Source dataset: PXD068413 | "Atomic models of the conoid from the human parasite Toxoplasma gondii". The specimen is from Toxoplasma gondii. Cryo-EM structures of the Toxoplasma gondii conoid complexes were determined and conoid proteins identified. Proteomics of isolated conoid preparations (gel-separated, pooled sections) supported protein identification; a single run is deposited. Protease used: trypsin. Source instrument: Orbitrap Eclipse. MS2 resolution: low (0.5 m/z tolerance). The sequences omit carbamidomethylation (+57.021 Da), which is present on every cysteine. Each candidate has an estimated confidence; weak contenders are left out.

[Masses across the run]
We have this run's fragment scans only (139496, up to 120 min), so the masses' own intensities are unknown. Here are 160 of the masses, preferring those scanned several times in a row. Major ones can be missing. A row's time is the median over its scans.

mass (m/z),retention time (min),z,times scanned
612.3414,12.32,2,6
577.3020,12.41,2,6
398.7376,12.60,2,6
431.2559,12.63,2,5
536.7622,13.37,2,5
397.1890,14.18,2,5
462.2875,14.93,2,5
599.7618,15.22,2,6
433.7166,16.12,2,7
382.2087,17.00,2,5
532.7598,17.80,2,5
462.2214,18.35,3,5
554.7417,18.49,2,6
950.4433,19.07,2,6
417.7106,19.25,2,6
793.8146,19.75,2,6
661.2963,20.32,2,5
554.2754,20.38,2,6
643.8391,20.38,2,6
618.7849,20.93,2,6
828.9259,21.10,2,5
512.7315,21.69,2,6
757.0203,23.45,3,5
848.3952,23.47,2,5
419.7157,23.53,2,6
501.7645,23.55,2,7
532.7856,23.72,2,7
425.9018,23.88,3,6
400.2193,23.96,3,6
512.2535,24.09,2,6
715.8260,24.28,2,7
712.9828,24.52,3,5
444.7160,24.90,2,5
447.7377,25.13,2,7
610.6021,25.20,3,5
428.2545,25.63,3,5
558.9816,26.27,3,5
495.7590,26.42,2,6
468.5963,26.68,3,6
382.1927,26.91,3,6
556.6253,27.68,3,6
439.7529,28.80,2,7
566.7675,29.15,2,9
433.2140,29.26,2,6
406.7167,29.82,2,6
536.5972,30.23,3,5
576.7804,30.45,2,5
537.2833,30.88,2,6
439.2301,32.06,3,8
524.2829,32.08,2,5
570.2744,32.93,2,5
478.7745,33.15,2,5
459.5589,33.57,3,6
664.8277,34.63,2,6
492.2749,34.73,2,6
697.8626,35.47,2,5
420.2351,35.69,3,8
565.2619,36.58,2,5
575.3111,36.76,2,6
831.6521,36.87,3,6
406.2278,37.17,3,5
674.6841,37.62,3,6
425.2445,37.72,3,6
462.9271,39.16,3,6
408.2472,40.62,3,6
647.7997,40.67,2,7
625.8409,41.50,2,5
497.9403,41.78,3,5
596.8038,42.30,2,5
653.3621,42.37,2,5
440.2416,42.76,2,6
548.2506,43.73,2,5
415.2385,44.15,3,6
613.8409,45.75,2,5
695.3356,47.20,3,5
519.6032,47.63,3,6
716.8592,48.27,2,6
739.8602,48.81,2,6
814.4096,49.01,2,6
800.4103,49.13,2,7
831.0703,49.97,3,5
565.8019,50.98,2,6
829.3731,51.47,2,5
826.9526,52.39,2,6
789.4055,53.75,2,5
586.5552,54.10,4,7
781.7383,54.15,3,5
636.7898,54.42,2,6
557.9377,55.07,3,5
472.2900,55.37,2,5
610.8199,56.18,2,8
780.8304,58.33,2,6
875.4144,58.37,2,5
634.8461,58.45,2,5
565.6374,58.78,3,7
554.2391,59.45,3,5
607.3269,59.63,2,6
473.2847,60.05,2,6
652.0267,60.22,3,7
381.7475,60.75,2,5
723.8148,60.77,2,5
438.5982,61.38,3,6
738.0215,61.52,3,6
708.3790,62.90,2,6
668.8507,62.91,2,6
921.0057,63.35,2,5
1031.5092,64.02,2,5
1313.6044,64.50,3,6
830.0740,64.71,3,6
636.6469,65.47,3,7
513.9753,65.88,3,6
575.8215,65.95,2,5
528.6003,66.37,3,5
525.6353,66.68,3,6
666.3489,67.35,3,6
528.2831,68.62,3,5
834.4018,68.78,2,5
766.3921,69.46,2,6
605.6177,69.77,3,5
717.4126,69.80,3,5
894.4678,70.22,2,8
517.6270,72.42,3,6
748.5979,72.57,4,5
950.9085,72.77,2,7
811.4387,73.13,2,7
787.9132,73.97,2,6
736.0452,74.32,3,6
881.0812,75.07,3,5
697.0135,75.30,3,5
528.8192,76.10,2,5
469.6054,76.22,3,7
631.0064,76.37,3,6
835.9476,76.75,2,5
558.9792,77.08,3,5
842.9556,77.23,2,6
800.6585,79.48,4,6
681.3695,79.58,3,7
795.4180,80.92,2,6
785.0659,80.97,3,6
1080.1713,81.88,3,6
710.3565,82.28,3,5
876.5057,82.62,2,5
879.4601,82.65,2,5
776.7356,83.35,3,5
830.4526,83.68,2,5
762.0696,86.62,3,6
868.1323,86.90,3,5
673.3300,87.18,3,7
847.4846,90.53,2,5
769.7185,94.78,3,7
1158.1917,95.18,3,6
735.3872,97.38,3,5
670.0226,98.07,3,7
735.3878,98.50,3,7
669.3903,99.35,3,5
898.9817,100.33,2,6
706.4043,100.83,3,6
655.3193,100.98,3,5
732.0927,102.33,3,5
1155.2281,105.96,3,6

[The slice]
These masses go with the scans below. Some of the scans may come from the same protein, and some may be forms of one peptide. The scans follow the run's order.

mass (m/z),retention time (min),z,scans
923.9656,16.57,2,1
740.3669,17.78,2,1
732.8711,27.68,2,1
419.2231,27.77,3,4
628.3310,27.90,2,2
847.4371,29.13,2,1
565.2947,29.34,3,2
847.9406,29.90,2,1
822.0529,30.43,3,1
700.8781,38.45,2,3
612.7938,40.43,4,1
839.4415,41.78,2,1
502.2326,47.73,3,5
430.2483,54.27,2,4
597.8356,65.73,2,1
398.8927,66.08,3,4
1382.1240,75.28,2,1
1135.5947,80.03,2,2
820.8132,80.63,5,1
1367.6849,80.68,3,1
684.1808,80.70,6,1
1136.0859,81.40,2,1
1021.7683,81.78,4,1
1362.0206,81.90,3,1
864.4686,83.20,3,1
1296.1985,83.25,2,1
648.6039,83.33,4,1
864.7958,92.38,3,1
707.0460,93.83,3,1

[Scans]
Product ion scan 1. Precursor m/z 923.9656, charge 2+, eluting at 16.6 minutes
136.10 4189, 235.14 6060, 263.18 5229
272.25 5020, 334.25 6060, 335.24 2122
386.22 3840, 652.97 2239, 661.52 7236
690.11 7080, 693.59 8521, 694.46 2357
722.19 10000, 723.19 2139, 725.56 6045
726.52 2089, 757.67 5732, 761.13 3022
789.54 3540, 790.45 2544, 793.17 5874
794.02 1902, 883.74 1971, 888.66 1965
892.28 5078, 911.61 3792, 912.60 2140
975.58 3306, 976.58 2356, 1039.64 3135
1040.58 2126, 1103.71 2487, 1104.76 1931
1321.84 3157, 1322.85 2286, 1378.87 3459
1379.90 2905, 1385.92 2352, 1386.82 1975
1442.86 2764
Proposed peptide: YVAAGPGQQSVQM[Oxidation]KNPR
Estimated probability: 99%
From: Uncharacterized protein (TGME49_226990, S8EXS4)
Interpreted peaks:
m/z 235.14: a2
m/z 263.18: b2
m/z 272.25: y2
m/z 334.25: b3
m/z 386.22: y3
m/z 661.52: y5
m/z 693.59: y12²⁺
m/z 722.19: y13²⁺
m/z 757.67: y14²⁺
m/z 789.54: y6
m/z 793.17: y15²⁺
m/z 888.66: y7
m/z 975.58: y8
m/z 976.58: y8+i
m/z 1103.71: y9
m/z 1104.76: y9+i
m/z 1385.92: y12
m/z 1386.82: y12+i
m/z 1442.86: y13

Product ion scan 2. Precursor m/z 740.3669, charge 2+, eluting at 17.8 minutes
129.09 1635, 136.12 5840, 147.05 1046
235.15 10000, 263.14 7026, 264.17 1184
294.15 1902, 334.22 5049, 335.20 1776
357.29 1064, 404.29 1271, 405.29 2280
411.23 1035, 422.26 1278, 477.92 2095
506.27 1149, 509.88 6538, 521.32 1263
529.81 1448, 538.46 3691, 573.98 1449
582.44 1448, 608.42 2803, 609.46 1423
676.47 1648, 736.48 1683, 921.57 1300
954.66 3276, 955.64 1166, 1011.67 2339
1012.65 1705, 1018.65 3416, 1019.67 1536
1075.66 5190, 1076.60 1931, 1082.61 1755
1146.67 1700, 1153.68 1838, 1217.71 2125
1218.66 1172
Compared with scan 1, this peptide measures about 367.20 Da lighter. Shared peaks include that scan's b2 and b3. Shifted by that mass: that scan's y5 to 294.15 (y2 here), y6 to 422.26 (y3 here), y7 to 521.32 (y4 here), y8 to 608.42 (y5 here), y9 to 736.48 (y6 here).
Proposed peptide: YVAAGPGQQSVQM[Oxidation]K
Estimated probability: 99%
From: Uncharacterized protein (TGME49_226990, S8EXS4)
Interpreted peaks:
m/z 235.15: a2
m/z 263.14: b2
m/z 294.15: y2
m/z 334.22: b3
m/z 404.29: y3-H2O
m/z 405.29: b4
m/z 422.26: y3
m/z 509.88: y9²⁺
m/z 521.32: y4
m/z 538.46: y10²⁺
m/z 573.98: y11²⁺
m/z 608.42: y5
m/z 609.46: y5+i
m/z 736.48: y6
m/z 921.57: y8
m/z 1018.65: y9
m/z 1019.67: y9+i
m/z 1075.66: y10
m/z 1076.60: y10+i
m/z 1146.67: y11
m/z 1217.71: y12
m/z 1218.66: y12+i

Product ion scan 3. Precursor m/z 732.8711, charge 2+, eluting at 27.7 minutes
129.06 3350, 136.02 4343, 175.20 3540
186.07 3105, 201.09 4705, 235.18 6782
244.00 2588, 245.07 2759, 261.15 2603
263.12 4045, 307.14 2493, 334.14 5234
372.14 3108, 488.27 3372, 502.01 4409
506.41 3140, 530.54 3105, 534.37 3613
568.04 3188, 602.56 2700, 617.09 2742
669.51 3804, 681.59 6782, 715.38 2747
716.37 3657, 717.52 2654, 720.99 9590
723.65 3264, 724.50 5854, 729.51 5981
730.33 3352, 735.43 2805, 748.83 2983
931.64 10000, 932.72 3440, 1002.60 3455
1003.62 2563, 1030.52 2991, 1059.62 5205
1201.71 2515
Proposed peptide: YVAAGPGQQSVQMK via the M+1 peak
Estimated probability: 75%
Other candidates: anything else, 25%
From: Uncharacterized protein (TGME49_226990, S8EXS4), if the peptide is right
Interpreted peaks:
m/z 129.06: y1-H2O
m/z 235.18: a2
m/z 245.07: b2-H2O
m/z 261.15: y2-NH3
m/z 263.12: b2
m/z 334.14: b3
m/z 502.01: y9²⁺
m/z 530.54: y10²⁺
m/z 723.65: precursor-H2O²⁺
m/z 1002.60: y9
m/z 1003.62: y9+i
m/z 1030.52: a11
m/z 1059.62: y10
m/z 1201.71: y12

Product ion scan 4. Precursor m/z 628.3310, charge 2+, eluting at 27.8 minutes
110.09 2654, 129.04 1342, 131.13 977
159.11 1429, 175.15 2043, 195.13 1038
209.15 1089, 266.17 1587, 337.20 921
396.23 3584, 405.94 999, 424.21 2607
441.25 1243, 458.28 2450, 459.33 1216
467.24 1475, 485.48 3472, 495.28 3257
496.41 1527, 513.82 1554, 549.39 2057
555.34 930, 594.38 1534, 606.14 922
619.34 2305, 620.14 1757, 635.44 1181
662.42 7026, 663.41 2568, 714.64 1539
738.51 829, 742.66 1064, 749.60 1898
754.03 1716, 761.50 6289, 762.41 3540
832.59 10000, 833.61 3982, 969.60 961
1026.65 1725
Proposed peptide: SAAGHAVGFPSVR
Estimated probability: 99%
From: Uncharacterized protein (TGME49_226990, S8EXS4)
Interpreted peaks:
m/z 110.09: immonium H
m/z 131.13: a2
m/z 159.11: b2
m/z 175.15: y1
m/z 396.23: a5
m/z 424.21: b5
m/z 441.25: y4-NH3
m/z 458.28: y4
m/z 485.48: y9²⁺
m/z 495.28: b6
m/z 513.82: y10²⁺
m/z 549.39: y11²⁺
m/z 594.38: b7
m/z 619.34: precursor-H2O²⁺
m/z 662.42: y6
m/z 663.41: y6+i
m/z 761.50: y7
m/z 762.41: y7+i
m/z 832.59: y8
m/z 833.61: y8+i
m/z 969.60: y9
m/z 1026.65: y10

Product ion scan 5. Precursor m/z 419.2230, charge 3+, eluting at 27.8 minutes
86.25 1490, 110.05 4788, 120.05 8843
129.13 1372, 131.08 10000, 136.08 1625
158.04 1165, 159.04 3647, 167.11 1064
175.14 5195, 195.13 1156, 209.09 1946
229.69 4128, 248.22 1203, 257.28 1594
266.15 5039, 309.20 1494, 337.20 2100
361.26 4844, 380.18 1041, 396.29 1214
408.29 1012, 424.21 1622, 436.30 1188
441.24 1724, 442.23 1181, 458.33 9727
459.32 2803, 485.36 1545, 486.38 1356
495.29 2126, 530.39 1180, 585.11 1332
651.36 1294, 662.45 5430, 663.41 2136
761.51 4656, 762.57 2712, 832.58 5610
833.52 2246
The same neutral mass as scan 4, in a different charge state and at about the same time. Shared peaks include scan 4's b5, b6, y1, y4, y6, y7, y8 and y9²⁺.
Proposed peptide: SAAGHAVGFPSVR
Estimated probability: 99%
From: Uncharacterized protein (TGME49_226990, S8EXS4)
Interpreted peaks:
m/z 110.05: immonium H
m/z 120.05: immonium F
m/z 131.08: a2
m/z 159.04: b2
m/z 175.14: y1
m/z 229.69: y4²⁺
m/z 248.22: b6²⁺
m/z 257.28: y2-NH3
m/z 361.26: y3
m/z 396.29: a5
m/z 424.21: b5
m/z 458.33: y4
m/z 459.32: y4+i
m/z 485.36: y9²⁺
m/z 495.29: b6
m/z 585.11: y12²⁺
m/z 651.36: b8
m/z 662.45: y6
m/z 663.41: y6+i
m/z 761.51: y7
m/z 762.57: y7+i
m/z 832.58: y8
m/z 833.52: y8+i

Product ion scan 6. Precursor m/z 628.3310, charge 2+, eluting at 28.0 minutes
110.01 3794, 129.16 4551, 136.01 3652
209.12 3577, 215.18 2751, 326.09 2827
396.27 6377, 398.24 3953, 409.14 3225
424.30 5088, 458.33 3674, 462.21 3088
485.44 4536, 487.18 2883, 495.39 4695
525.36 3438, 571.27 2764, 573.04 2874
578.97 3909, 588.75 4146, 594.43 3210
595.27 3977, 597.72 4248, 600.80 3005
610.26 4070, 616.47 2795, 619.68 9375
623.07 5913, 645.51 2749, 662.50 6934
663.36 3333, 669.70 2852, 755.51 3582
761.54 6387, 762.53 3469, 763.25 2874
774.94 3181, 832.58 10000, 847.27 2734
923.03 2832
Same precursor as scan 4 and at about the same time. The peaks in common include that scan's b5, b6, b7, y4, y6, y7, y8 and y9²⁺.
Proposed peptide: SAAGHAVGFPSVR
Estimated probability: 99%
From: Uncharacterized protein (TGME49_226990, S8EXS4)
Interpreted peaks:
m/z 396.27: a5
m/z 424.30: b5
m/z 458.33: y4
m/z 485.44: y9²⁺
m/z 495.39: b6
m/z 594.43: b7
m/z 619.68: precursor-H2O²⁺
m/z 645.51: y6-NH3
m/z 662.50: y6
m/z 663.36: y6+i
m/z 761.54: y7
m/z 762.53: y7+i
m/z 832.58: y8

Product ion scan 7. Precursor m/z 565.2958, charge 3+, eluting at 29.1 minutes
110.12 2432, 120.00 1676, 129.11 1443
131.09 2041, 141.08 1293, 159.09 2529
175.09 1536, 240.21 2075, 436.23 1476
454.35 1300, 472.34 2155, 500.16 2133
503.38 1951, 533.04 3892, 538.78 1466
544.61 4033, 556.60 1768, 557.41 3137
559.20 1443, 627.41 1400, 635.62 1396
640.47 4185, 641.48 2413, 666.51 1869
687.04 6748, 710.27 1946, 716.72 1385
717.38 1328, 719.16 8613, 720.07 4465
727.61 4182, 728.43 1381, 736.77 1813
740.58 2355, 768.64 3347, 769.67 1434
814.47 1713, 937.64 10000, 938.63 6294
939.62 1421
Proposed peptide: GTVSQM[Oxidation]HPLSPALSPR
Estimated probability: 90%
From: Uncharacterized protein (TGME49_226990, S8EXS4)
Interpreted peaks:
m/z 110.12: immonium H
m/z 131.09: a2
m/z 141.08: b2-H2O
m/z 159.09: b2
m/z 175.09: y1
m/z 240.21: b3-H2O
m/z 454.35: y4-H2O
m/z 472.34: y4
m/z 640.47: y6
m/z 666.51: y12-H2O²⁺
m/z 719.16: y13²⁺
m/z 727.61: y7
m/z 728.43: y7+i
m/z 768.64: y14²⁺
m/z 937.64: y9
m/z 938.63: y9+i

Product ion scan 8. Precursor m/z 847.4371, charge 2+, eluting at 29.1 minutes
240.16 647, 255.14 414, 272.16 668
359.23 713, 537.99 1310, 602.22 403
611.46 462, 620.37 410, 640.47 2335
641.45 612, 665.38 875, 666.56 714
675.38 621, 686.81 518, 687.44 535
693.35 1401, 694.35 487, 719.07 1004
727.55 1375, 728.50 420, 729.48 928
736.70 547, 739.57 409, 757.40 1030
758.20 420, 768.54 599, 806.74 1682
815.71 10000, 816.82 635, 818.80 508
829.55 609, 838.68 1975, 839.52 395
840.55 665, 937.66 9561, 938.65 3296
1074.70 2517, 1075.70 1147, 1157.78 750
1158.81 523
Same neutral mass as scan 7, at another charge and at about the same time. The peaks in common include scan 7's y6, y7, y9, y13²⁺ and y14²⁺.
Proposed peptide: GTVSQM[Oxidation]HPLSPALSPR
Estimated probability: 99%
From: Uncharacterized protein (TGME49_226990, S8EXS4)
Interpreted peaks:
m/z 240.16: b3-H2O
m/z 255.14: y2-NH3
m/z 272.16: y2
m/z 359.23: y3
m/z 537.99: y10²⁺
m/z 611.46: y11²⁺
m/z 620.37: b6
m/z 640.47: y6
m/z 641.45: y6+i
m/z 675.38: y12²⁺
m/z 719.07: y13²⁺
m/z 727.55: y7
m/z 728.50: y7+i
m/z 729.48: a7
m/z 757.40: b7
m/z 758.20: b7+i
m/z 768.54: y14²⁺
m/z 838.68: precursor-H2O²⁺
m/z 840.55: y8
m/z 937.66: y9
m/z 938.65: y9+i
m/z 1074.70: y10
m/z 1075.70: y10+i

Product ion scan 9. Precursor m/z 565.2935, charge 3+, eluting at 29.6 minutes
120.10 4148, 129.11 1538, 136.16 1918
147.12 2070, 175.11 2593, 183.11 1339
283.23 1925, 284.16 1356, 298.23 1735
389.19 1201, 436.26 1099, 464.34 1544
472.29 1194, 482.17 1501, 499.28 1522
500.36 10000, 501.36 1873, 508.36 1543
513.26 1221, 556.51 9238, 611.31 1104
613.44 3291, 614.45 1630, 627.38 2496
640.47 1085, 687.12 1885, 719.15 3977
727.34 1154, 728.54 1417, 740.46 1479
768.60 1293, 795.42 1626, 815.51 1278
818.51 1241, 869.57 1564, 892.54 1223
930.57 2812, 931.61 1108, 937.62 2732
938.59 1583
Same neutral mass as scan 8, in a different charge state and at about the same time. The peaks in common include scan 8's y6, y7, y9, y11²⁺, y13²⁺ and y14²⁺.
Proposed peptide: GTVSQM[Oxidation]HPLSPALSPR
Estimated probability: 99%
From: Uncharacterized protein (TGME49_226990, S8EXS4)
Interpreted peaks:
m/z 175.11: y1
m/z 472.29: y4
m/z 611.31: y11²⁺
m/z 640.47: y6
m/z 719.15: y13²⁺
m/z 727.34: y7
m/z 768.60: y14²⁺
m/z 937.62: y9
m/z 938.59: y9+i

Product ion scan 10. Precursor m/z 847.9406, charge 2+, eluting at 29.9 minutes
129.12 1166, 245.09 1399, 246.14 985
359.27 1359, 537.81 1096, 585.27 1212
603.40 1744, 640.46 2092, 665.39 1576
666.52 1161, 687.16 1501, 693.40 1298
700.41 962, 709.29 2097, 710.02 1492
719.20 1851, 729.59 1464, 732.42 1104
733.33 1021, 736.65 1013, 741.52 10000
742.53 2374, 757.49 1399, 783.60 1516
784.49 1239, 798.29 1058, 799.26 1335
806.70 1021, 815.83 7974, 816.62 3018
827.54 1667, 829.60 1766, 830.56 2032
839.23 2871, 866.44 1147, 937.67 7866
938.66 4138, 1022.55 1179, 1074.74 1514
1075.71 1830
Proposed peptide: GTVSQM[Oxidation]HPLSPALSPR via the M+1 peak
Estimated probability: 80%
Other candidates: anything else, 20%
From: Uncharacterized protein (TGME49_226990, S8EXS4), if the peptide is right
Interpreted peaks:
m/z 359.27: y3
m/z 537.81: y10²⁺
m/z 603.40: b6-NH3
m/z 640.46: y6
m/z 719.20: y13²⁺
m/z 757.49: b7
m/z 937.67: y9
m/z 938.66: y9+i
m/z 1074.74: y10

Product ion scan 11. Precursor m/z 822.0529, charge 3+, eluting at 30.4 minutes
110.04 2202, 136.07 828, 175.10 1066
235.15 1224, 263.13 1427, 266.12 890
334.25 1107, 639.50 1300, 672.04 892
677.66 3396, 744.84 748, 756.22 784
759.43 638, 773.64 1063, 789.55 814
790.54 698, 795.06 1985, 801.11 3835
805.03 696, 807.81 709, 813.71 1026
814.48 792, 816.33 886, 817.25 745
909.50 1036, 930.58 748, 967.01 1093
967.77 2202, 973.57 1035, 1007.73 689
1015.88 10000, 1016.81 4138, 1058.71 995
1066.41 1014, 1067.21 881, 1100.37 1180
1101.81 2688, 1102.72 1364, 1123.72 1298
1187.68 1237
Proposed peptide: HQNSM[Oxidation]NLGLEHTITIQGM[Oxidation]HDR
Estimated probability: 90%
From: Uncharacterized protein (TGME49_226990, S8EXS4)
Interpreted peaks:
m/z 110.04: immonium H
m/z 175.10: y1
m/z 266.12: b2
m/z 639.50: b11²⁺
m/z 759.43: y6
m/z 816.33: precursor-H2O³⁺
m/z 973.57: y8
m/z 1100.37: y19²⁺
m/z 1187.68: y10

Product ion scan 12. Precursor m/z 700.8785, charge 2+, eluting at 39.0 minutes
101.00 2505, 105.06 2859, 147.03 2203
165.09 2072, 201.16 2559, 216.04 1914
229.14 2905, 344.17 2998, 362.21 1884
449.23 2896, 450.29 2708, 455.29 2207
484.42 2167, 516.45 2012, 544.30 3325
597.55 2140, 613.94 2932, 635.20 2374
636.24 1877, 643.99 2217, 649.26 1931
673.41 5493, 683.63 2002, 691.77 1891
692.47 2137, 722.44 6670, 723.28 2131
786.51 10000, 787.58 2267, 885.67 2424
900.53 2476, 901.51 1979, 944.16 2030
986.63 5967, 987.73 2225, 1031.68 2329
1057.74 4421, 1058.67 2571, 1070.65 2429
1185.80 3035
Proposed peptide: SQQATVLELQQR
Estimated probability: 99%
From: Uncharacterized protein (TGME49_226990, S8EXS4)
Interpreted peaks:
m/z 216.04: b2
m/z 344.17: b3
m/z 516.45: b5
m/z 544.30: y4
m/z 673.41: y5
m/z 691.77: precursor-H2O²⁺
m/z 786.51: y6
m/z 787.58: y6+i
m/z 885.67: y7
m/z 986.63: y8
m/z 987.73: y8+i
m/z 1057.74: y9
m/z 1058.67: y9+i
m/z 1070.65: a10
m/z 1185.80: y10

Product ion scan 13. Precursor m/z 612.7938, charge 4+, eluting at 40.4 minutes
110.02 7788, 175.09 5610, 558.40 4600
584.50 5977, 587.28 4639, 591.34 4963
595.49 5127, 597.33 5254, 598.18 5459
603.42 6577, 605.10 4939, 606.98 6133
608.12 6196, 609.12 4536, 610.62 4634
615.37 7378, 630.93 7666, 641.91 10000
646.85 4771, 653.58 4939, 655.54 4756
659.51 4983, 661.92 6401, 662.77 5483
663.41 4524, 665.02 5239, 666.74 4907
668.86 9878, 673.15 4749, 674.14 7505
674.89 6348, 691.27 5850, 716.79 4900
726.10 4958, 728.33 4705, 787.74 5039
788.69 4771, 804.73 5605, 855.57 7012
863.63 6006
Proposed peptide: HQNSM[Oxidation]NLGLEHTITIQGMHDR
Estimated probability: 75%
Other candidates: HQNSMNLGLEHTITIQGM[Oxidation]HDR, 15%
The site of the modification is ambiguous.
From: Uncharacterized protein (TGME49_226990, S8EXS4)
Interpreted peaks, taking the likeliest candidate:
m/z 110.02: immonium H
m/z 175.09: y1
m/z 558.40: y4
m/z 615.37: y5
m/z 728.33: b6
m/z 804.73: y14²⁺

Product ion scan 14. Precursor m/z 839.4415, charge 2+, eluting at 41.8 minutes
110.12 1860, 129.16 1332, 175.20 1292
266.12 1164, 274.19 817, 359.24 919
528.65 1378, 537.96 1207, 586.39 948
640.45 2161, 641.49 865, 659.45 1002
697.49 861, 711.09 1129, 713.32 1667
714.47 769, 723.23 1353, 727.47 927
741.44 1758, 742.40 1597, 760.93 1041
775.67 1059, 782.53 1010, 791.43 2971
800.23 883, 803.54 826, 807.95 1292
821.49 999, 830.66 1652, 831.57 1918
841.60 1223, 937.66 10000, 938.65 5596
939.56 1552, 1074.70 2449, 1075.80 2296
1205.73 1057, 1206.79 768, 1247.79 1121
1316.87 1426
Against scan 9, the neutral mass is about 15.99 Da lighter. Shared peaks include that scan's y1, y6, y7 and y9. Moved by the same mass, divided by the ion's charge: scan 9's y13²⁺ to 711.09.
Proposed peptide: GTVSQMHPLSPALSPR
Estimated probability: 99%
From: Uncharacterized protein (TGME49_226990, S8EXS4)
Interpreted peaks:
m/z 110.12: immonium H
m/z 175.20: y1
m/z 359.24: y3
m/z 537.96: y10²⁺
m/z 586.39: b6-H2O
m/z 640.45: y6
m/z 641.49: y6+i
m/z 711.09: y13²⁺
m/z 713.32: a7
m/z 727.47: y7
m/z 741.44: b7
m/z 821.49: b8-NH3
m/z 830.66: precursor-H2O²⁺
m/z 937.66: y9
m/z 938.65: y9+i
m/z 1074.70: y10
m/z 1205.73: y11

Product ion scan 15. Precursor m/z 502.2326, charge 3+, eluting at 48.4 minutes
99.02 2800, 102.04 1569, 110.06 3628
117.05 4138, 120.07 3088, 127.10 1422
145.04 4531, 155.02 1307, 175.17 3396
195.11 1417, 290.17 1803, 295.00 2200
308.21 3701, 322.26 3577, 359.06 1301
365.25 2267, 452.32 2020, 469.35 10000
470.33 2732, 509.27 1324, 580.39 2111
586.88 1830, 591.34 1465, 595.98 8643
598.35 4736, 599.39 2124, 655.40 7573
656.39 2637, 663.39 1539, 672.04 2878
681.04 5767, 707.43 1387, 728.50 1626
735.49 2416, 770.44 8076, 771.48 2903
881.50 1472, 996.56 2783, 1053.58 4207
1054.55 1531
Proposed peptide: no peptide assigned

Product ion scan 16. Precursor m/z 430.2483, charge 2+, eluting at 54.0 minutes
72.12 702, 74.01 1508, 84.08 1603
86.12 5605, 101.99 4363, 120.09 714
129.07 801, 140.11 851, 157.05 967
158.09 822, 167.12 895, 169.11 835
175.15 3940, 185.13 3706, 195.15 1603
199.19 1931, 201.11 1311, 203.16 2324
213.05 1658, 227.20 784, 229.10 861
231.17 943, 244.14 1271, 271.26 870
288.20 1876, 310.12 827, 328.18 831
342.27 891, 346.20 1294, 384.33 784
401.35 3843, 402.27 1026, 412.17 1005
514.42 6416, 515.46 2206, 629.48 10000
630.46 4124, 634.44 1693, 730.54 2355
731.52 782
Proposed peptide: TELDLIR
Estimated probability: 45%
Other candidates: TEIDLIR, 45%; TEDLLIR, 10%
Interpreted peaks, taking the likeliest candidate:
m/z 86.12: immonium L/I
m/z 175.15: y1
m/z 203.16: a2
m/z 213.05: b2-H2O
m/z 231.17: b2
m/z 271.26: y2-NH3
m/z 288.20: y2
m/z 384.33: y3-NH3
m/z 401.35: y3
m/z 402.27: y3+i
m/z 629.48: y5
m/z 630.46: y5+i

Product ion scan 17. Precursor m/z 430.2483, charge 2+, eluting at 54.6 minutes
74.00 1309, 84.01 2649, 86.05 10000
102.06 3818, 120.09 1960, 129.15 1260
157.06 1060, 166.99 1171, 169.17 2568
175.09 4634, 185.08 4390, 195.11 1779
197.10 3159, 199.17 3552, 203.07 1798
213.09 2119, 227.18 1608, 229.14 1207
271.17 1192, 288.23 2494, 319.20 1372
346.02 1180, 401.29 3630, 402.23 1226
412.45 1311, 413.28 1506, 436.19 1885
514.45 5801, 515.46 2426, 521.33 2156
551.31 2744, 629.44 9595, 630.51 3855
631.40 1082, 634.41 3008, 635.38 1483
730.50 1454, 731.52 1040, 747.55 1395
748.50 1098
Proposed peptide: TELDLIR
Estimated probability: 50%
Other candidates: TEIDLIR, 50%
I/L variants: identical fragment masses.
Interpreted peaks, taking the likeliest candidate:
m/z 74.00: a1
m/z 86.05: immonium L/I
m/z 157.06: y1-H2O
m/z 175.09: y1
m/z 203.07: a2
m/z 213.09: b2-H2O
m/z 271.17: y2-NH3
m/z 288.23: y2
m/z 401.29: y3
m/z 402.23: y3+i
m/z 629.44: y5
m/z 630.51: y5+i

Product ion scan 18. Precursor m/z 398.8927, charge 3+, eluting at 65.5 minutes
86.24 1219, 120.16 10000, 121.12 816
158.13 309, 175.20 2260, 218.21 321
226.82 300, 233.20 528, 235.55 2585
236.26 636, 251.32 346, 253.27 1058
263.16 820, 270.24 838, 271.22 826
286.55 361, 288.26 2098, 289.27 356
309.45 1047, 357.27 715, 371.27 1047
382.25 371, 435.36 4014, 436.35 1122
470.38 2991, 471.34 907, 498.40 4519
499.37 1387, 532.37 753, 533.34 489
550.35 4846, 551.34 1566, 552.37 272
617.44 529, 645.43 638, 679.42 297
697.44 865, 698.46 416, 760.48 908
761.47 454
Proposed peptide: LREVFDFIR
Estimated probability: 99%
From: Alpha-1,4 glucan phosphorylase (TGME49_310670, S8EYF4)
Interpreted peaks:
m/z 86.24: immonium L/I
m/z 120.16: immonium F
m/z 158.13: y1-NH3
m/z 175.20: y1
m/z 218.21: y3²⁺
m/z 253.27: b2-NH3
m/z 270.24: b2
m/z 288.26: y2
m/z 371.27: a3
m/z 382.25: b3-NH3
m/z 435.36: y3
m/z 436.35: y3+i
m/z 498.40: b4
m/z 499.37: b4+i
m/z 550.35: y4
m/z 551.34: y4+i
m/z 645.43: b5
m/z 679.42: y5-H2O
m/z 697.44: y5
m/z 698.46: y5+i
m/z 760.48: b6
m/z 761.47: b6+i

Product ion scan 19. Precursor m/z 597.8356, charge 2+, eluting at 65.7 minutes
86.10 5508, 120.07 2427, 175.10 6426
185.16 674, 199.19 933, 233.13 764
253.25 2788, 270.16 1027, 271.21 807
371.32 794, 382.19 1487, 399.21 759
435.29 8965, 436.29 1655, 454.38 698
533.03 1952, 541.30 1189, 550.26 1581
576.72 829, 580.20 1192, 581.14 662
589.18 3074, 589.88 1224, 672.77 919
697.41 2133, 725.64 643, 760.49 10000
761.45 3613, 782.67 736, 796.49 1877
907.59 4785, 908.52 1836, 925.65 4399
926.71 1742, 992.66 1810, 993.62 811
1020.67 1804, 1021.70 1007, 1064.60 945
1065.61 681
The same neutral mass as scan 18, in a different charge state and at about the same time. Shared peaks include scan 18's b2, b6, y1, y3, y4 and y5.
Proposed peptide: LREVFDFIR
Estimated probability: 99%
From: Alpha-1,4 glucan phosphorylase (TGME49_310670, S8EYF4)
Interpreted peaks:
m/z 120.07: immonium F
m/z 175.10: y1
m/z 253.25: b2-NH3
m/z 270.16: b2
m/z 371.32: a3
m/z 382.19: b3-NH3
m/z 399.21: b3
m/z 435.29: y3
m/z 436.29: y3+i
m/z 541.30: y8²⁺
m/z 550.26: y4
m/z 589.18: precursor-H2O²⁺
m/z 697.41: y5
m/z 760.49: b6
m/z 761.45: b6+i
m/z 796.49: y6
m/z 907.59: b7
m/z 908.52: b7+i
m/z 925.65: y7
m/z 926.71: y7+i
m/z 992.66: a8
m/z 1020.67: b8
m/z 1021.70: b8+i
m/z 1064.60: y8-NH3
m/z 1065.61: y8-NH3+i

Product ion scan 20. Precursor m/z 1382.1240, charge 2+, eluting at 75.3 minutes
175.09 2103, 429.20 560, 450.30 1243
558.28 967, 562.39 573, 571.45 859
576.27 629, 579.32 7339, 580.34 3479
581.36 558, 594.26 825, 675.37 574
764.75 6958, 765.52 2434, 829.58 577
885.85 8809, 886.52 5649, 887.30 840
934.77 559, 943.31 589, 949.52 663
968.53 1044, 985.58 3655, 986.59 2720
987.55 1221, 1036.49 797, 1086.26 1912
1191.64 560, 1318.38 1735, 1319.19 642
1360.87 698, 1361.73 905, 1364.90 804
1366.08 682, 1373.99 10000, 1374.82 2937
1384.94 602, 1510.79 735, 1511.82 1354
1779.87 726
Proposed peptide: EYATEVWDIEPCERPPPDEFQR
Estimated probability: 90%
From: Alpha-1,4 glucan phosphorylase (TGME49_310670, S8EYF4)
Interpreted peaks:
m/z 175.09: y1
m/z 450.30: y3
m/z 562.39: y4-NH3
m/z 576.27: b5-H2O
m/z 579.32: y4
m/z 580.34: y4+i
m/z 594.26: b5
m/z 675.37: b6-H2O
m/z 764.75: y12²⁺
m/z 885.85: y14²⁺
m/z 968.53: y8-NH3
m/z 985.58: y8
m/z 986.59: y8+i
m/z 1191.64: y19-H2O²⁺
m/z 1373.99: precursor-NH3²⁺
m/z 1510.79: y12-NH3

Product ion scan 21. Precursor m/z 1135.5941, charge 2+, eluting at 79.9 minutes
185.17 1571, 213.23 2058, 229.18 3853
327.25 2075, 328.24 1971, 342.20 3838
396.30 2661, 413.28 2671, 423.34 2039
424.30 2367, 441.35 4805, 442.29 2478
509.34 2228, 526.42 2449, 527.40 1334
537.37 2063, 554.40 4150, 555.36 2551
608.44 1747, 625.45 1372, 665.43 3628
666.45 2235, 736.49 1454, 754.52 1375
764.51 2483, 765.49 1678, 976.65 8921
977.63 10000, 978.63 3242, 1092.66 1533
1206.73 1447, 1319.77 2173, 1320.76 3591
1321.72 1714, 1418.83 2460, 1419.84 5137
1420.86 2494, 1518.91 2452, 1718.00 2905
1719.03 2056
Proposed peptide: LVNNIAQVVNNDPDVNQYLK
Estimated probability: 99%
From: Alpha-1,4 glucan phosphorylase (TGME49_310670, S8EYF4)
Interpreted peaks:
m/z 185.17: a2
m/z 213.23: b2
m/z 327.25: b3
m/z 413.28: a4
m/z 423.34: y3 or b4-H2O
m/z 424.30: b4-NH3
m/z 441.35: b4
m/z 526.42: a5
m/z 537.37: b5-NH3
m/z 554.40: b5
m/z 608.44: b6-NH3
m/z 625.45: b6
m/z 665.43: y5
m/z 736.49: b7-NH3
m/z 764.51: y6
m/z 976.65: y8
m/z 1319.77: y11
m/z 1418.83: y12

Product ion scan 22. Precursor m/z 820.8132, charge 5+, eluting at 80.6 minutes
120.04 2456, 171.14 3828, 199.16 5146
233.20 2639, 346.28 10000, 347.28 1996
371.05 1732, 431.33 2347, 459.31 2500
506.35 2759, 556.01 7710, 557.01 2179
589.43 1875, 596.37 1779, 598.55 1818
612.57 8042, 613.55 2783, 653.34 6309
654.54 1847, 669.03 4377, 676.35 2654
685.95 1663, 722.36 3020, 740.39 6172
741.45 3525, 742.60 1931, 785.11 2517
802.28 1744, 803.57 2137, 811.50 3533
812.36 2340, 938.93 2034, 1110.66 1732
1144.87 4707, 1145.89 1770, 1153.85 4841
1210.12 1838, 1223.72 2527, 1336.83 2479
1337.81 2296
Proposed peptide: VVFLPNYNVSHAQVIIPASDLSQHISTAGTEASGTSNM[Oxidation]K
Estimated probability: 90%
From: Alpha-1,4 glucan phosphorylase (TGME49_310670, S8EYF4)
Interpreted peaks:
m/z 120.04: immonium F
m/z 171.14: a2
m/z 199.16: b2
m/z 346.28: b3
m/z 371.05: y7²⁺
m/z 431.33: a4
m/z 459.31: b4
m/z 596.37: y5
m/z 653.34: y6
m/z 654.54: y6+i
m/z 722.36: y7-H2O
m/z 740.39: y7
m/z 741.45: y7+i
m/z 785.11: b14²⁺
m/z 811.50: y8
m/z 812.36: y8+i
m/z 1153.85: y23²⁺
m/z 1210.12: y24²⁺

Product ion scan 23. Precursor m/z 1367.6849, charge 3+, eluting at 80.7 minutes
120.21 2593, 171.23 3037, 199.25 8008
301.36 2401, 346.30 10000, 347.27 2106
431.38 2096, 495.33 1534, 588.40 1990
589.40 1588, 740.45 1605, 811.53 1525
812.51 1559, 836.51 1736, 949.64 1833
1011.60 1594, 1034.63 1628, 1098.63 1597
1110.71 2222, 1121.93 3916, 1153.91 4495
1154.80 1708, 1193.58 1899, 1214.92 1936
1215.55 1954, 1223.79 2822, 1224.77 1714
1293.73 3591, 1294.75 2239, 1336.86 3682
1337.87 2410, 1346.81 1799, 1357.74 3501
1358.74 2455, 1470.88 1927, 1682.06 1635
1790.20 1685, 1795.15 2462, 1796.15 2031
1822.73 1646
Proposed peptide: VVFLPNYNVSHAQVIIPASDLSQHISTAGTEASGTSNM[Oxidation]K via the M+1 peak
Estimated probability: 85%
Other candidates: anything else, 15%
From: Alpha-1,4 glucan phosphorylase (TGME49_310670, S8EYF4)
Interpreted peaks:
m/z 120.21: immonium F
m/z 171.23: a2
m/z 199.25: b2
m/z 346.30: b3
m/z 431.38: a4
m/z 495.33: y4
m/z 740.45: y7
m/z 811.53: y8
m/z 1098.63: y11
m/z 1153.91: y23²⁺
m/z 1214.92: y35³⁺
m/z 1357.74: y14
m/z 1358.74: y14+i
m/z 1470.88: y15
m/z 1682.06: b15
m/z 1795.15: b16
m/z 1796.15: b16+i

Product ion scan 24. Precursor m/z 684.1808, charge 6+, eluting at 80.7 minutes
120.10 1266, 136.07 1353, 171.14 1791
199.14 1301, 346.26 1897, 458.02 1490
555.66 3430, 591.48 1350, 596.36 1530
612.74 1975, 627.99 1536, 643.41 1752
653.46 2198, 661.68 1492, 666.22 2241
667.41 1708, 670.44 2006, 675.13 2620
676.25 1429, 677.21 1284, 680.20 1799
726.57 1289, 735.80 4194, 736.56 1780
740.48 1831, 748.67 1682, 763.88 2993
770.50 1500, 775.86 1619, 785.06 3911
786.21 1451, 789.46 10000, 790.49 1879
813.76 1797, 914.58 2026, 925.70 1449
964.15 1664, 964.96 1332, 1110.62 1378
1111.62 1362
Same neutral mass as scan 22, in a different charge state and at about the same time. Shared peaks include that scan's b2, b3, b14²⁺, y5 and y7.
Proposed peptide: VVFLPNYNVSHAQVIIPASDLSQHISTAGTEASGTSNM[Oxidation]K
Estimated probability: 60%
Other candidates: anything else, 40%
From: Alpha-1,4 glucan phosphorylase (TGME49_310670, S8EYF4), if the peptide is right
Interpreted peaks:
m/z 120.10: immonium F
m/z 136.07: immonium Y
m/z 171.14: a2
m/z 199.14: b2
m/z 346.26: b3
m/z 596.36: y5
m/z 653.46: y6 or b6-NH3
m/z 670.44: b6
m/z 735.80: b13²⁺ or y15²⁺
m/z 740.48: y7
m/z 785.06: b14²⁺

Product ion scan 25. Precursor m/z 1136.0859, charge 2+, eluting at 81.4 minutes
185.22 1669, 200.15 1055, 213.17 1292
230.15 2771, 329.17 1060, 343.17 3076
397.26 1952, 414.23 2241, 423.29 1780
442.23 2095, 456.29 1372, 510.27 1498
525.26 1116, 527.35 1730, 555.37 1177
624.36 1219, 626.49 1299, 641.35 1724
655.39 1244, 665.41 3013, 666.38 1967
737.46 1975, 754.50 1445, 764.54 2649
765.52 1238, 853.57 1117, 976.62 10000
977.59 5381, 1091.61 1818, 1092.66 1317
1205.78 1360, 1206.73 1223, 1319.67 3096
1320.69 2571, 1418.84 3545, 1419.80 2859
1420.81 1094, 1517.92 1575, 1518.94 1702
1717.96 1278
Relative to scan 21, the neutral mass is about 0.98 Da heavier. Recurring here: that scan's b2, y5, y6, y8, y11 and y12.
Proposed peptide: LVNN[Deamidated]IAQVVNNDPDVNQYLK
Estimated probability: 60%
Other candidates: LVN[Deamidated]NIAQVVNNDPDVNQYLK, 40%
The site of the modification is ambiguous.
From: Alpha-1,4 glucan phosphorylase (TGME49_310670, S8EYF4)
Interpreted peaks, taking the likeliest candidate:
m/z 185.22: a2
m/z 213.17: b2
m/z 414.23: a4
m/z 423.29: y3
m/z 442.23: b4
m/z 527.35: a5
m/z 555.37: b5
m/z 626.49: b6
m/z 665.41: y5
m/z 737.46: b7-NH3
m/z 754.50: b7
m/z 764.54: y6
m/z 765.52: y6+i
m/z 853.57: b8
m/z 976.62: y8
m/z 977.59: y8+i
m/z 1091.61: y9
m/z 1092.66: y9+i
m/z 1205.78: y10
m/z 1206.73: y10+i
m/z 1319.67: y11
m/z 1320.69: y11+i
m/z 1418.84: y12
m/z 1419.80: y12+i
m/z 1517.92: y13
m/z 1518.94: y13+i

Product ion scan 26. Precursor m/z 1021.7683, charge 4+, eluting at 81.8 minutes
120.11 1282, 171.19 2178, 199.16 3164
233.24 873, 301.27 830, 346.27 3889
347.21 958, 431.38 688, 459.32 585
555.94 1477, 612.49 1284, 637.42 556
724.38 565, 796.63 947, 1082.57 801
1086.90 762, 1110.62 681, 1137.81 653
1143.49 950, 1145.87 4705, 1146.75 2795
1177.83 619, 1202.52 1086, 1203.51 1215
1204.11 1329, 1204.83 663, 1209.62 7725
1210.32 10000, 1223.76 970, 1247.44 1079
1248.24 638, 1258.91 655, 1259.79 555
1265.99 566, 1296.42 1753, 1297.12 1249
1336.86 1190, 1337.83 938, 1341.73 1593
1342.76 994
Relative to scan 22, the neutral mass is about 15.99 Da lighter. Recurring here: that scan's b2, b3 and b4. Shifted by that mass, divided by the ion's charge: that scan's y6 to 637.42, y7 to 724.38, y23²⁺ to 1145.87, y24²⁺ to 1202.52.
Proposed peptide: VVFLPNYNVSHAQVIIPASDLSQHISTAGTEASGTSNMK
Estimated probability: 90%
From: Alpha-1,4 glucan phosphorylase (TGME49_310670, S8EYF4)
Interpreted peaks:
m/z 120.11: immonium F
m/z 171.19: a2
m/z 199.16: b2
m/z 346.27: b3
m/z 431.38: a4
m/z 459.32: b4
m/z 637.42: y6
m/z 724.38: y7
m/z 796.63: y16²⁺
m/z 1082.57: y11
m/z 1145.87: y23²⁺
m/z 1202.52: y24²⁺
m/z 1209.62: y35³⁺
m/z 1247.44: b23²⁺
m/z 1258.91: y25²⁺
m/z 1296.42: y37³⁺
m/z 1341.73: b12
m/z 1342.76: b12+i

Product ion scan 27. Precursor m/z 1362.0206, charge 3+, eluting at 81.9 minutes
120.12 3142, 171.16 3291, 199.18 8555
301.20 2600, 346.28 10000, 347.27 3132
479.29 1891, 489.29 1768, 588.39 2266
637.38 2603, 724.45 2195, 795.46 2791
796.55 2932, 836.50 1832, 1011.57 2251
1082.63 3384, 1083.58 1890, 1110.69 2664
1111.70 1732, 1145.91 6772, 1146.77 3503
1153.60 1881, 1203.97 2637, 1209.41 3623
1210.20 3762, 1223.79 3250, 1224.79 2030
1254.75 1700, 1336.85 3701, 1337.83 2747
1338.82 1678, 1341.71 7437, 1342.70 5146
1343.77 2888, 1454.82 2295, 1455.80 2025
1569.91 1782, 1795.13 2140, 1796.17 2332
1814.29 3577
Same neutral mass as scan 26, at another charge and at about the same time. Recurring here: that scan's b2, b3, y6, y7, y11, y16²⁺, y23²⁺ and y35³⁺.
Proposed peptide: VVFLPNYNVSHAQVIIPASDLSQHISTAGTEASGTSNMK
Estimated probability: 90%
From: Alpha-1,4 glucan phosphorylase (TGME49_310670, S8EYF4)
Interpreted peaks:
m/z 120.12: immonium F
m/z 171.16: a2
m/z 199.18: b2
m/z 346.28: b3
m/z 479.29: y4
m/z 637.38: y6
m/z 724.45: y7
m/z 795.46: y8
m/z 796.55: y16²⁺
m/z 1082.63: y11
m/z 1083.58: y11+i
m/z 1145.91: y23²⁺
m/z 1153.60: y12
m/z 1209.41: y35³⁺
m/z 1254.75: y13
m/z 1341.71: y14
m/z 1342.70: y14+i
m/z 1454.82: y15
m/z 1455.80: y15+i
m/z 1795.13: b16
m/z 1796.17: b16+i

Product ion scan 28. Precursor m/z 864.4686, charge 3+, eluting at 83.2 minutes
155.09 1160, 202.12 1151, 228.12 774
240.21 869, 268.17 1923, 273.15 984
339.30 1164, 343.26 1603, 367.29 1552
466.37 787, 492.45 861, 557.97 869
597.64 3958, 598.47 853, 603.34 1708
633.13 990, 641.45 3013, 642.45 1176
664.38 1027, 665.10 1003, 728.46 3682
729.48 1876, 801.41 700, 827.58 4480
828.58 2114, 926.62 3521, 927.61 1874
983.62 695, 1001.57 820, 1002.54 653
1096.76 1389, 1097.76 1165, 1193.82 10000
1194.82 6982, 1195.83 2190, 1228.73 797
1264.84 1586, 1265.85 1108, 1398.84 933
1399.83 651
Proposed peptide: NSASQGQQSLLNVAPGIVVSGQLPAR
Estimated probability: 99%
From: Uncharacterized protein (TGME49_226990, S8EXS4)
Interpreted peaks:
m/z 202.12: b2
m/z 228.12: y2-H2O
m/z 273.15: b3
m/z 343.26: y3
m/z 557.97: b11²⁺
m/z 597.64: y12²⁺
m/z 633.13: y13²⁺
m/z 641.45: y6
m/z 642.45: y6+i
m/z 664.38: b13²⁺
m/z 728.46: y7
m/z 729.48: y7+i
m/z 801.41: b8
m/z 827.58: y8
m/z 828.58: y8+i
m/z 926.62: y9
m/z 927.61: y9+i
m/z 983.62: b10-H2O
m/z 1001.57: b10
m/z 1002.54: b10+i
m/z 1096.76: y11
m/z 1097.76: y11+i
m/z 1193.82: y12
m/z 1194.82: y12+i
m/z 1228.73: b12
m/z 1264.84: y13
m/z 1265.85: y13+i
m/z 1398.84: b14
m/z 1399.83: b14+i

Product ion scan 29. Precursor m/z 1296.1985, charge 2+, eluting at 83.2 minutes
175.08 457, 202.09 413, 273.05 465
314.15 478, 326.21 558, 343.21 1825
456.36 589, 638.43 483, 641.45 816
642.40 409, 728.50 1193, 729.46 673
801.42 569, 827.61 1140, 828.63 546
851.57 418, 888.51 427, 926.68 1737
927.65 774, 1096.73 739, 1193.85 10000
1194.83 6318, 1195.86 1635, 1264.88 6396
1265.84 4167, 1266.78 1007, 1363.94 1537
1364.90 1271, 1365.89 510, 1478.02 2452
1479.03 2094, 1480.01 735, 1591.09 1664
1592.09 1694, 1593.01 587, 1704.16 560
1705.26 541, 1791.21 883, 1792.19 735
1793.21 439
Same neutral mass as scan 28, in a different charge state and at about the same time. The peaks in common include scan 28's b2, b8, y6, y7, y8, y9, y12 and y13.
Proposed peptide: NSASQGQQSLLNVAPGIVVSGQLPAR
Estimated probability: 99%
From: Uncharacterized protein (TGME49_226990, S8EXS4)
Interpreted peaks:
m/z 202.09: b2
m/z 326.21: y3-NH3
m/z 343.21: b4-NH3
m/z 456.36: y4
m/z 641.45: y6
m/z 642.40: y6+i
m/z 728.50: y7
m/z 729.46: y7+i
m/z 801.42: b8
m/z 827.61: y8
m/z 828.63: y8+i
m/z 888.51: b9
m/z 926.68: y9
m/z 927.65: y9+i
m/z 1193.85: y12
m/z 1194.83: y12+i
m/z 1264.88: y13
m/z 1265.84: y13+i
m/z 1363.94: y14
m/z 1364.90: y14+i
m/z 1478.02: y15
m/z 1479.03: y15+i
m/z 1591.09: y16
m/z 1592.09: y16+i
m/z 1704.16: y17
m/z 1705.26: y17+i
m/z 1791.21: y18
m/z 1792.19: y18+i

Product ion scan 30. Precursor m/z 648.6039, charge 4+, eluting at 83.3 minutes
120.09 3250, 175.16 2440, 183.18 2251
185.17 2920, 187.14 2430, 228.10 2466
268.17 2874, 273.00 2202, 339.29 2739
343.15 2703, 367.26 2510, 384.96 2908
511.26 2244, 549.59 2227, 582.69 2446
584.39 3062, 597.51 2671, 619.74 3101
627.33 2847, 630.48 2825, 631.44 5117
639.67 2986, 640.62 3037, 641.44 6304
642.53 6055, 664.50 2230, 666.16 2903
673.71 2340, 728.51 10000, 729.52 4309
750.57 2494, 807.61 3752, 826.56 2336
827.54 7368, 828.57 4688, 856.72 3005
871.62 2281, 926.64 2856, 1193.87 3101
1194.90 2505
The same neutral mass as scan 28, in a different charge state and at about the same time. The peaks in common include that scan's b13²⁺, y6, y7, y8, y9, y12 and y12²⁺.
Proposed peptide: NSASQGQQSLLNVAPGIVVSGQLPAR
Estimated probability: 90%
From: Uncharacterized protein (TGME49_226990, S8EXS4)
Interpreted peaks:
m/z 175.16: y1
m/z 185.17: b2-NH3
m/z 343.15: b4-NH3 or y3
m/z 584.39: y5
m/z 597.51: y12²⁺
m/z 641.44: y6
m/z 664.50: b13²⁺
m/z 728.51: y7
m/z 729.52: y7+i
m/z 827.54: y8
m/z 828.57: y8+i
m/z 926.64: y9
m/z 1193.87: y12
m/z 1194.90: y12+i

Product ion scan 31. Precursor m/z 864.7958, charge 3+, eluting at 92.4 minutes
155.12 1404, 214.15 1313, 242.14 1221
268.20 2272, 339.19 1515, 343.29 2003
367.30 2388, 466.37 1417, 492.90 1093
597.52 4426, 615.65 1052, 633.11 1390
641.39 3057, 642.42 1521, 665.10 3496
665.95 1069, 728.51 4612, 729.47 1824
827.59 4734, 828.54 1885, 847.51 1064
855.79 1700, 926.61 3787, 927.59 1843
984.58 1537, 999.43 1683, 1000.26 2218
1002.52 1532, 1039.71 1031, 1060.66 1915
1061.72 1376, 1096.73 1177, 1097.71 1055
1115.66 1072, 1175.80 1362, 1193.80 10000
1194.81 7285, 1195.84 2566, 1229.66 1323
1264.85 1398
Proposed peptide: N[Deamidated]SASQGQQSLLNVAPGIVVSGQLPAR
Estimated probability: 40%
Other candidates: NSASQGQQ[Deamidated]SLLNVAPGIVVSGQLPAR, 15%; NSASQ[Deamidated]GQQSLLNVAPGIVVSGQLPAR, 15%; NSASQGQ[Deamidated]QSLLNVAPGIVVSGQLPAR, 15%
The site of the modification is ambiguous.
From: Uncharacterized protein (TGME49_226990, S8EXS4)
Interpreted peaks, taking the likeliest candidate:
m/z 343.29: y3
m/z 597.52: y12²⁺
m/z 633.11: y13²⁺
m/z 641.39: y6
m/z 642.42: y6+i
m/z 665.10: b13²⁺
m/z 728.51: y7
m/z 729.47: y7+i
m/z 827.59: y8
m/z 828.54: y8+i
m/z 926.61: y9
m/z 927.59: y9+i
m/z 984.58: b10-H2O
m/z 1002.52: b10
m/z 1039.71: y10
m/z 1096.73: y11
m/z 1115.66: b11
m/z 1175.80: y12-H2O
m/z 1193.80: y12
m/z 1194.81: y12+i
m/z 1229.66: b12
m/z 1264.85: y13

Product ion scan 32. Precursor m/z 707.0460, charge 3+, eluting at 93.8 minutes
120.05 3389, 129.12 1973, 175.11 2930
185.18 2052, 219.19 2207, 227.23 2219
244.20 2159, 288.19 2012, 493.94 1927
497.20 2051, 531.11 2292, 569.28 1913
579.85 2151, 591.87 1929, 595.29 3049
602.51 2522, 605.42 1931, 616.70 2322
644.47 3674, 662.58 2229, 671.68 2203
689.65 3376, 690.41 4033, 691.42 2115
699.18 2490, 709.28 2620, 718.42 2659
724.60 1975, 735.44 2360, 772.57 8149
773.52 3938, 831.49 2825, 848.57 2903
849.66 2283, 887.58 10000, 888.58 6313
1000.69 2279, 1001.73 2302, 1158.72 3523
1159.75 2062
Proposed peptide: FVM[Oxidation]NGGLILGTLDGANIEIR
Estimated probability: 90%
From: Alpha-1,4 glucan phosphorylase (TGME49_310670, S8EYF4)
Interpreted peaks:
m/z 120.05: immonium F
m/z 175.11: y1
m/z 219.19: a2
m/z 288.19: y2
m/z 579.85: y11²⁺
m/z 605.42: b6-NH3
m/z 644.47: y5
m/z 718.42: b7-NH3
m/z 735.44: b7
m/z 772.57: y7
m/z 773.52: y7+i
m/z 831.49: b8-NH3
m/z 848.57: b8
m/z 887.58: y8
m/z 888.58: y8+i
m/z 1000.69: y9
m/z 1158.72: y11
m/z 1159.75: y11+i

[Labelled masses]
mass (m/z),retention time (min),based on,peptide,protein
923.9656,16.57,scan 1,YVAAGPGQQSVQM[Oxidation]KNPR,Uncharacterized protein (S8EXS4)
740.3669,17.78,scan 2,YVAAGPGQQSVQM[Oxidation]K,Uncharacterized protein (S8EXS4)
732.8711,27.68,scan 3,YVAAGPGQQSVQMK via the M+1 peak (uncertain),"Uncharacterized protein (S8EXS4), if the peptide is right"
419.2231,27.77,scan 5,SAAGHAVGFPSVR,Uncharacterized protein (S8EXS4)
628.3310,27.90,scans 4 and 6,SAAGHAVGFPSVR,Uncharacterized protein (S8EXS4)
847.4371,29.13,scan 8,GTVSQM[Oxidation]HPLSPALSPR,Uncharacterized protein (S8EXS4)
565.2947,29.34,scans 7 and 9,GTVSQM[Oxidation]HPLSPALSPR,Uncharacterized protein (S8EXS4)
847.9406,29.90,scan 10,GTVSQM[Oxidation]HPLSPALSPR via the M+1 peak (uncertain),"Uncharacterized protein (S8EXS4), if the peptide is right"
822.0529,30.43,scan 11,HQNSM[Oxidation]NLGLEHTITIQGM[Oxidation]HDR,Uncharacterized protein (S8EXS4)
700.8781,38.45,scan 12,SQQATVLELQQR,Uncharacterized protein (S8EXS4)
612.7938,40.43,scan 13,HQNSM[Oxidation]NLGLEHTITIQGMHDR (site uncertain),Uncharacterized protein (S8EXS4)
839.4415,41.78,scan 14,GTVSQMHPLSPALSPR,Uncharacterized protein (S8EXS4)
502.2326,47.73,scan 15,not assigned,-
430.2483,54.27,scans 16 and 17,TELDLIR (I or L uncertain),-
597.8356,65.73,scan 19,LREVFDFIR,"Alpha-1,4 glucan phosphorylase (S8EYF4)"
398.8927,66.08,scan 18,LREVFDFIR,"Alpha-1,4 glucan phosphorylase (S8EYF4)"
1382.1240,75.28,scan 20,EYATEVWDIEPCERPPPDEFQR,"Alpha-1,4 glucan phosphorylase (S8EYF4)"
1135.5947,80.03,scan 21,LVNNIAQVVNNDPDVNQYLK,"Alpha-1,4 glucan phosphorylase (S8EYF4)"
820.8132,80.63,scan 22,VVFLPNYNVSHAQVIIPASDLSQHISTAGTEASGTSNM[Oxidation]K,"Alpha-1,4 glucan phosphorylase (S8EYF4)"
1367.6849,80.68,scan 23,VVFLPNYNVSHAQVIIPASDLSQHISTAGTEASGTSNM[Oxidation]K via the M+1 peak,"Alpha-1,4 glucan phosphorylase (S8EYF4)"
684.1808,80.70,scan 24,VVFLPNYNVSHAQVIIPASDLSQHISTAGTEASGTSNM[Oxidation]K (uncertain),"Alpha-1,4 glucan phosphorylase (S8EYF4), if the peptide is right"
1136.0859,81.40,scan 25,LVNN[Deamidated]IAQVVNNDPDVNQYLK (site uncertain),"Alpha-1,4 glucan phosphorylase (S8EYF4)"
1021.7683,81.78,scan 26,VVFLPNYNVSHAQVIIPASDLSQHISTAGTEASGTSNMK,"Alpha-1,4 glucan phosphorylase (S8EYF4)"
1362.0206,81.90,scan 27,VVFLPNYNVSHAQVIIPASDLSQHISTAGTEASGTSNMK,"Alpha-1,4 glucan phosphorylase (S8EYF4)"
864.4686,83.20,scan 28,NSASQGQQSLLNVAPGIVVSGQLPAR,Uncharacterized protein (S8EXS4)
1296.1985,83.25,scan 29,NSASQGQQSLLNVAPGIVVSGQLPAR,Uncharacterized protein (S8EXS4)
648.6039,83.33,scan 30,NSASQGQQSLLNVAPGIVVSGQLPAR,Uncharacterized protein (S8EXS4)
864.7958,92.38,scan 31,N[Deamidated]SASQGQQSLLNVAPGIVVSGQLPAR (site uncertain),Uncharacterized protein (S8EXS4)
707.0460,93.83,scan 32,FVM[Oxidation]NGGLILGTLDGANIEIR,"Alpha-1,4 glucan phosphorylase (S8EYF4)"

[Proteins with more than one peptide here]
- Scans 1, 2, 4, 5, 6, 7, 8, 9, 11, 12, 13, 14, 28, 29, 30 and 31: 7 peptides of Uncharacterized protein (TGME49_226990, S8EXS4). These scans cover residues 19-35, 54-108, 112-132 and 210-221 of its 676 residues. Scans 3 and 10 may belong here too.
- Scans 18, 19, 20, 21, 22, 23, 25, 26, 27 and 32: 5 peptides of Alpha-1,4 glucan phosphorylase (TGME49_310670, S8EYF4). These scans cover residues 674-752, 788-796 and 878-899 of its 913 residues. Scan 24 may belong here too.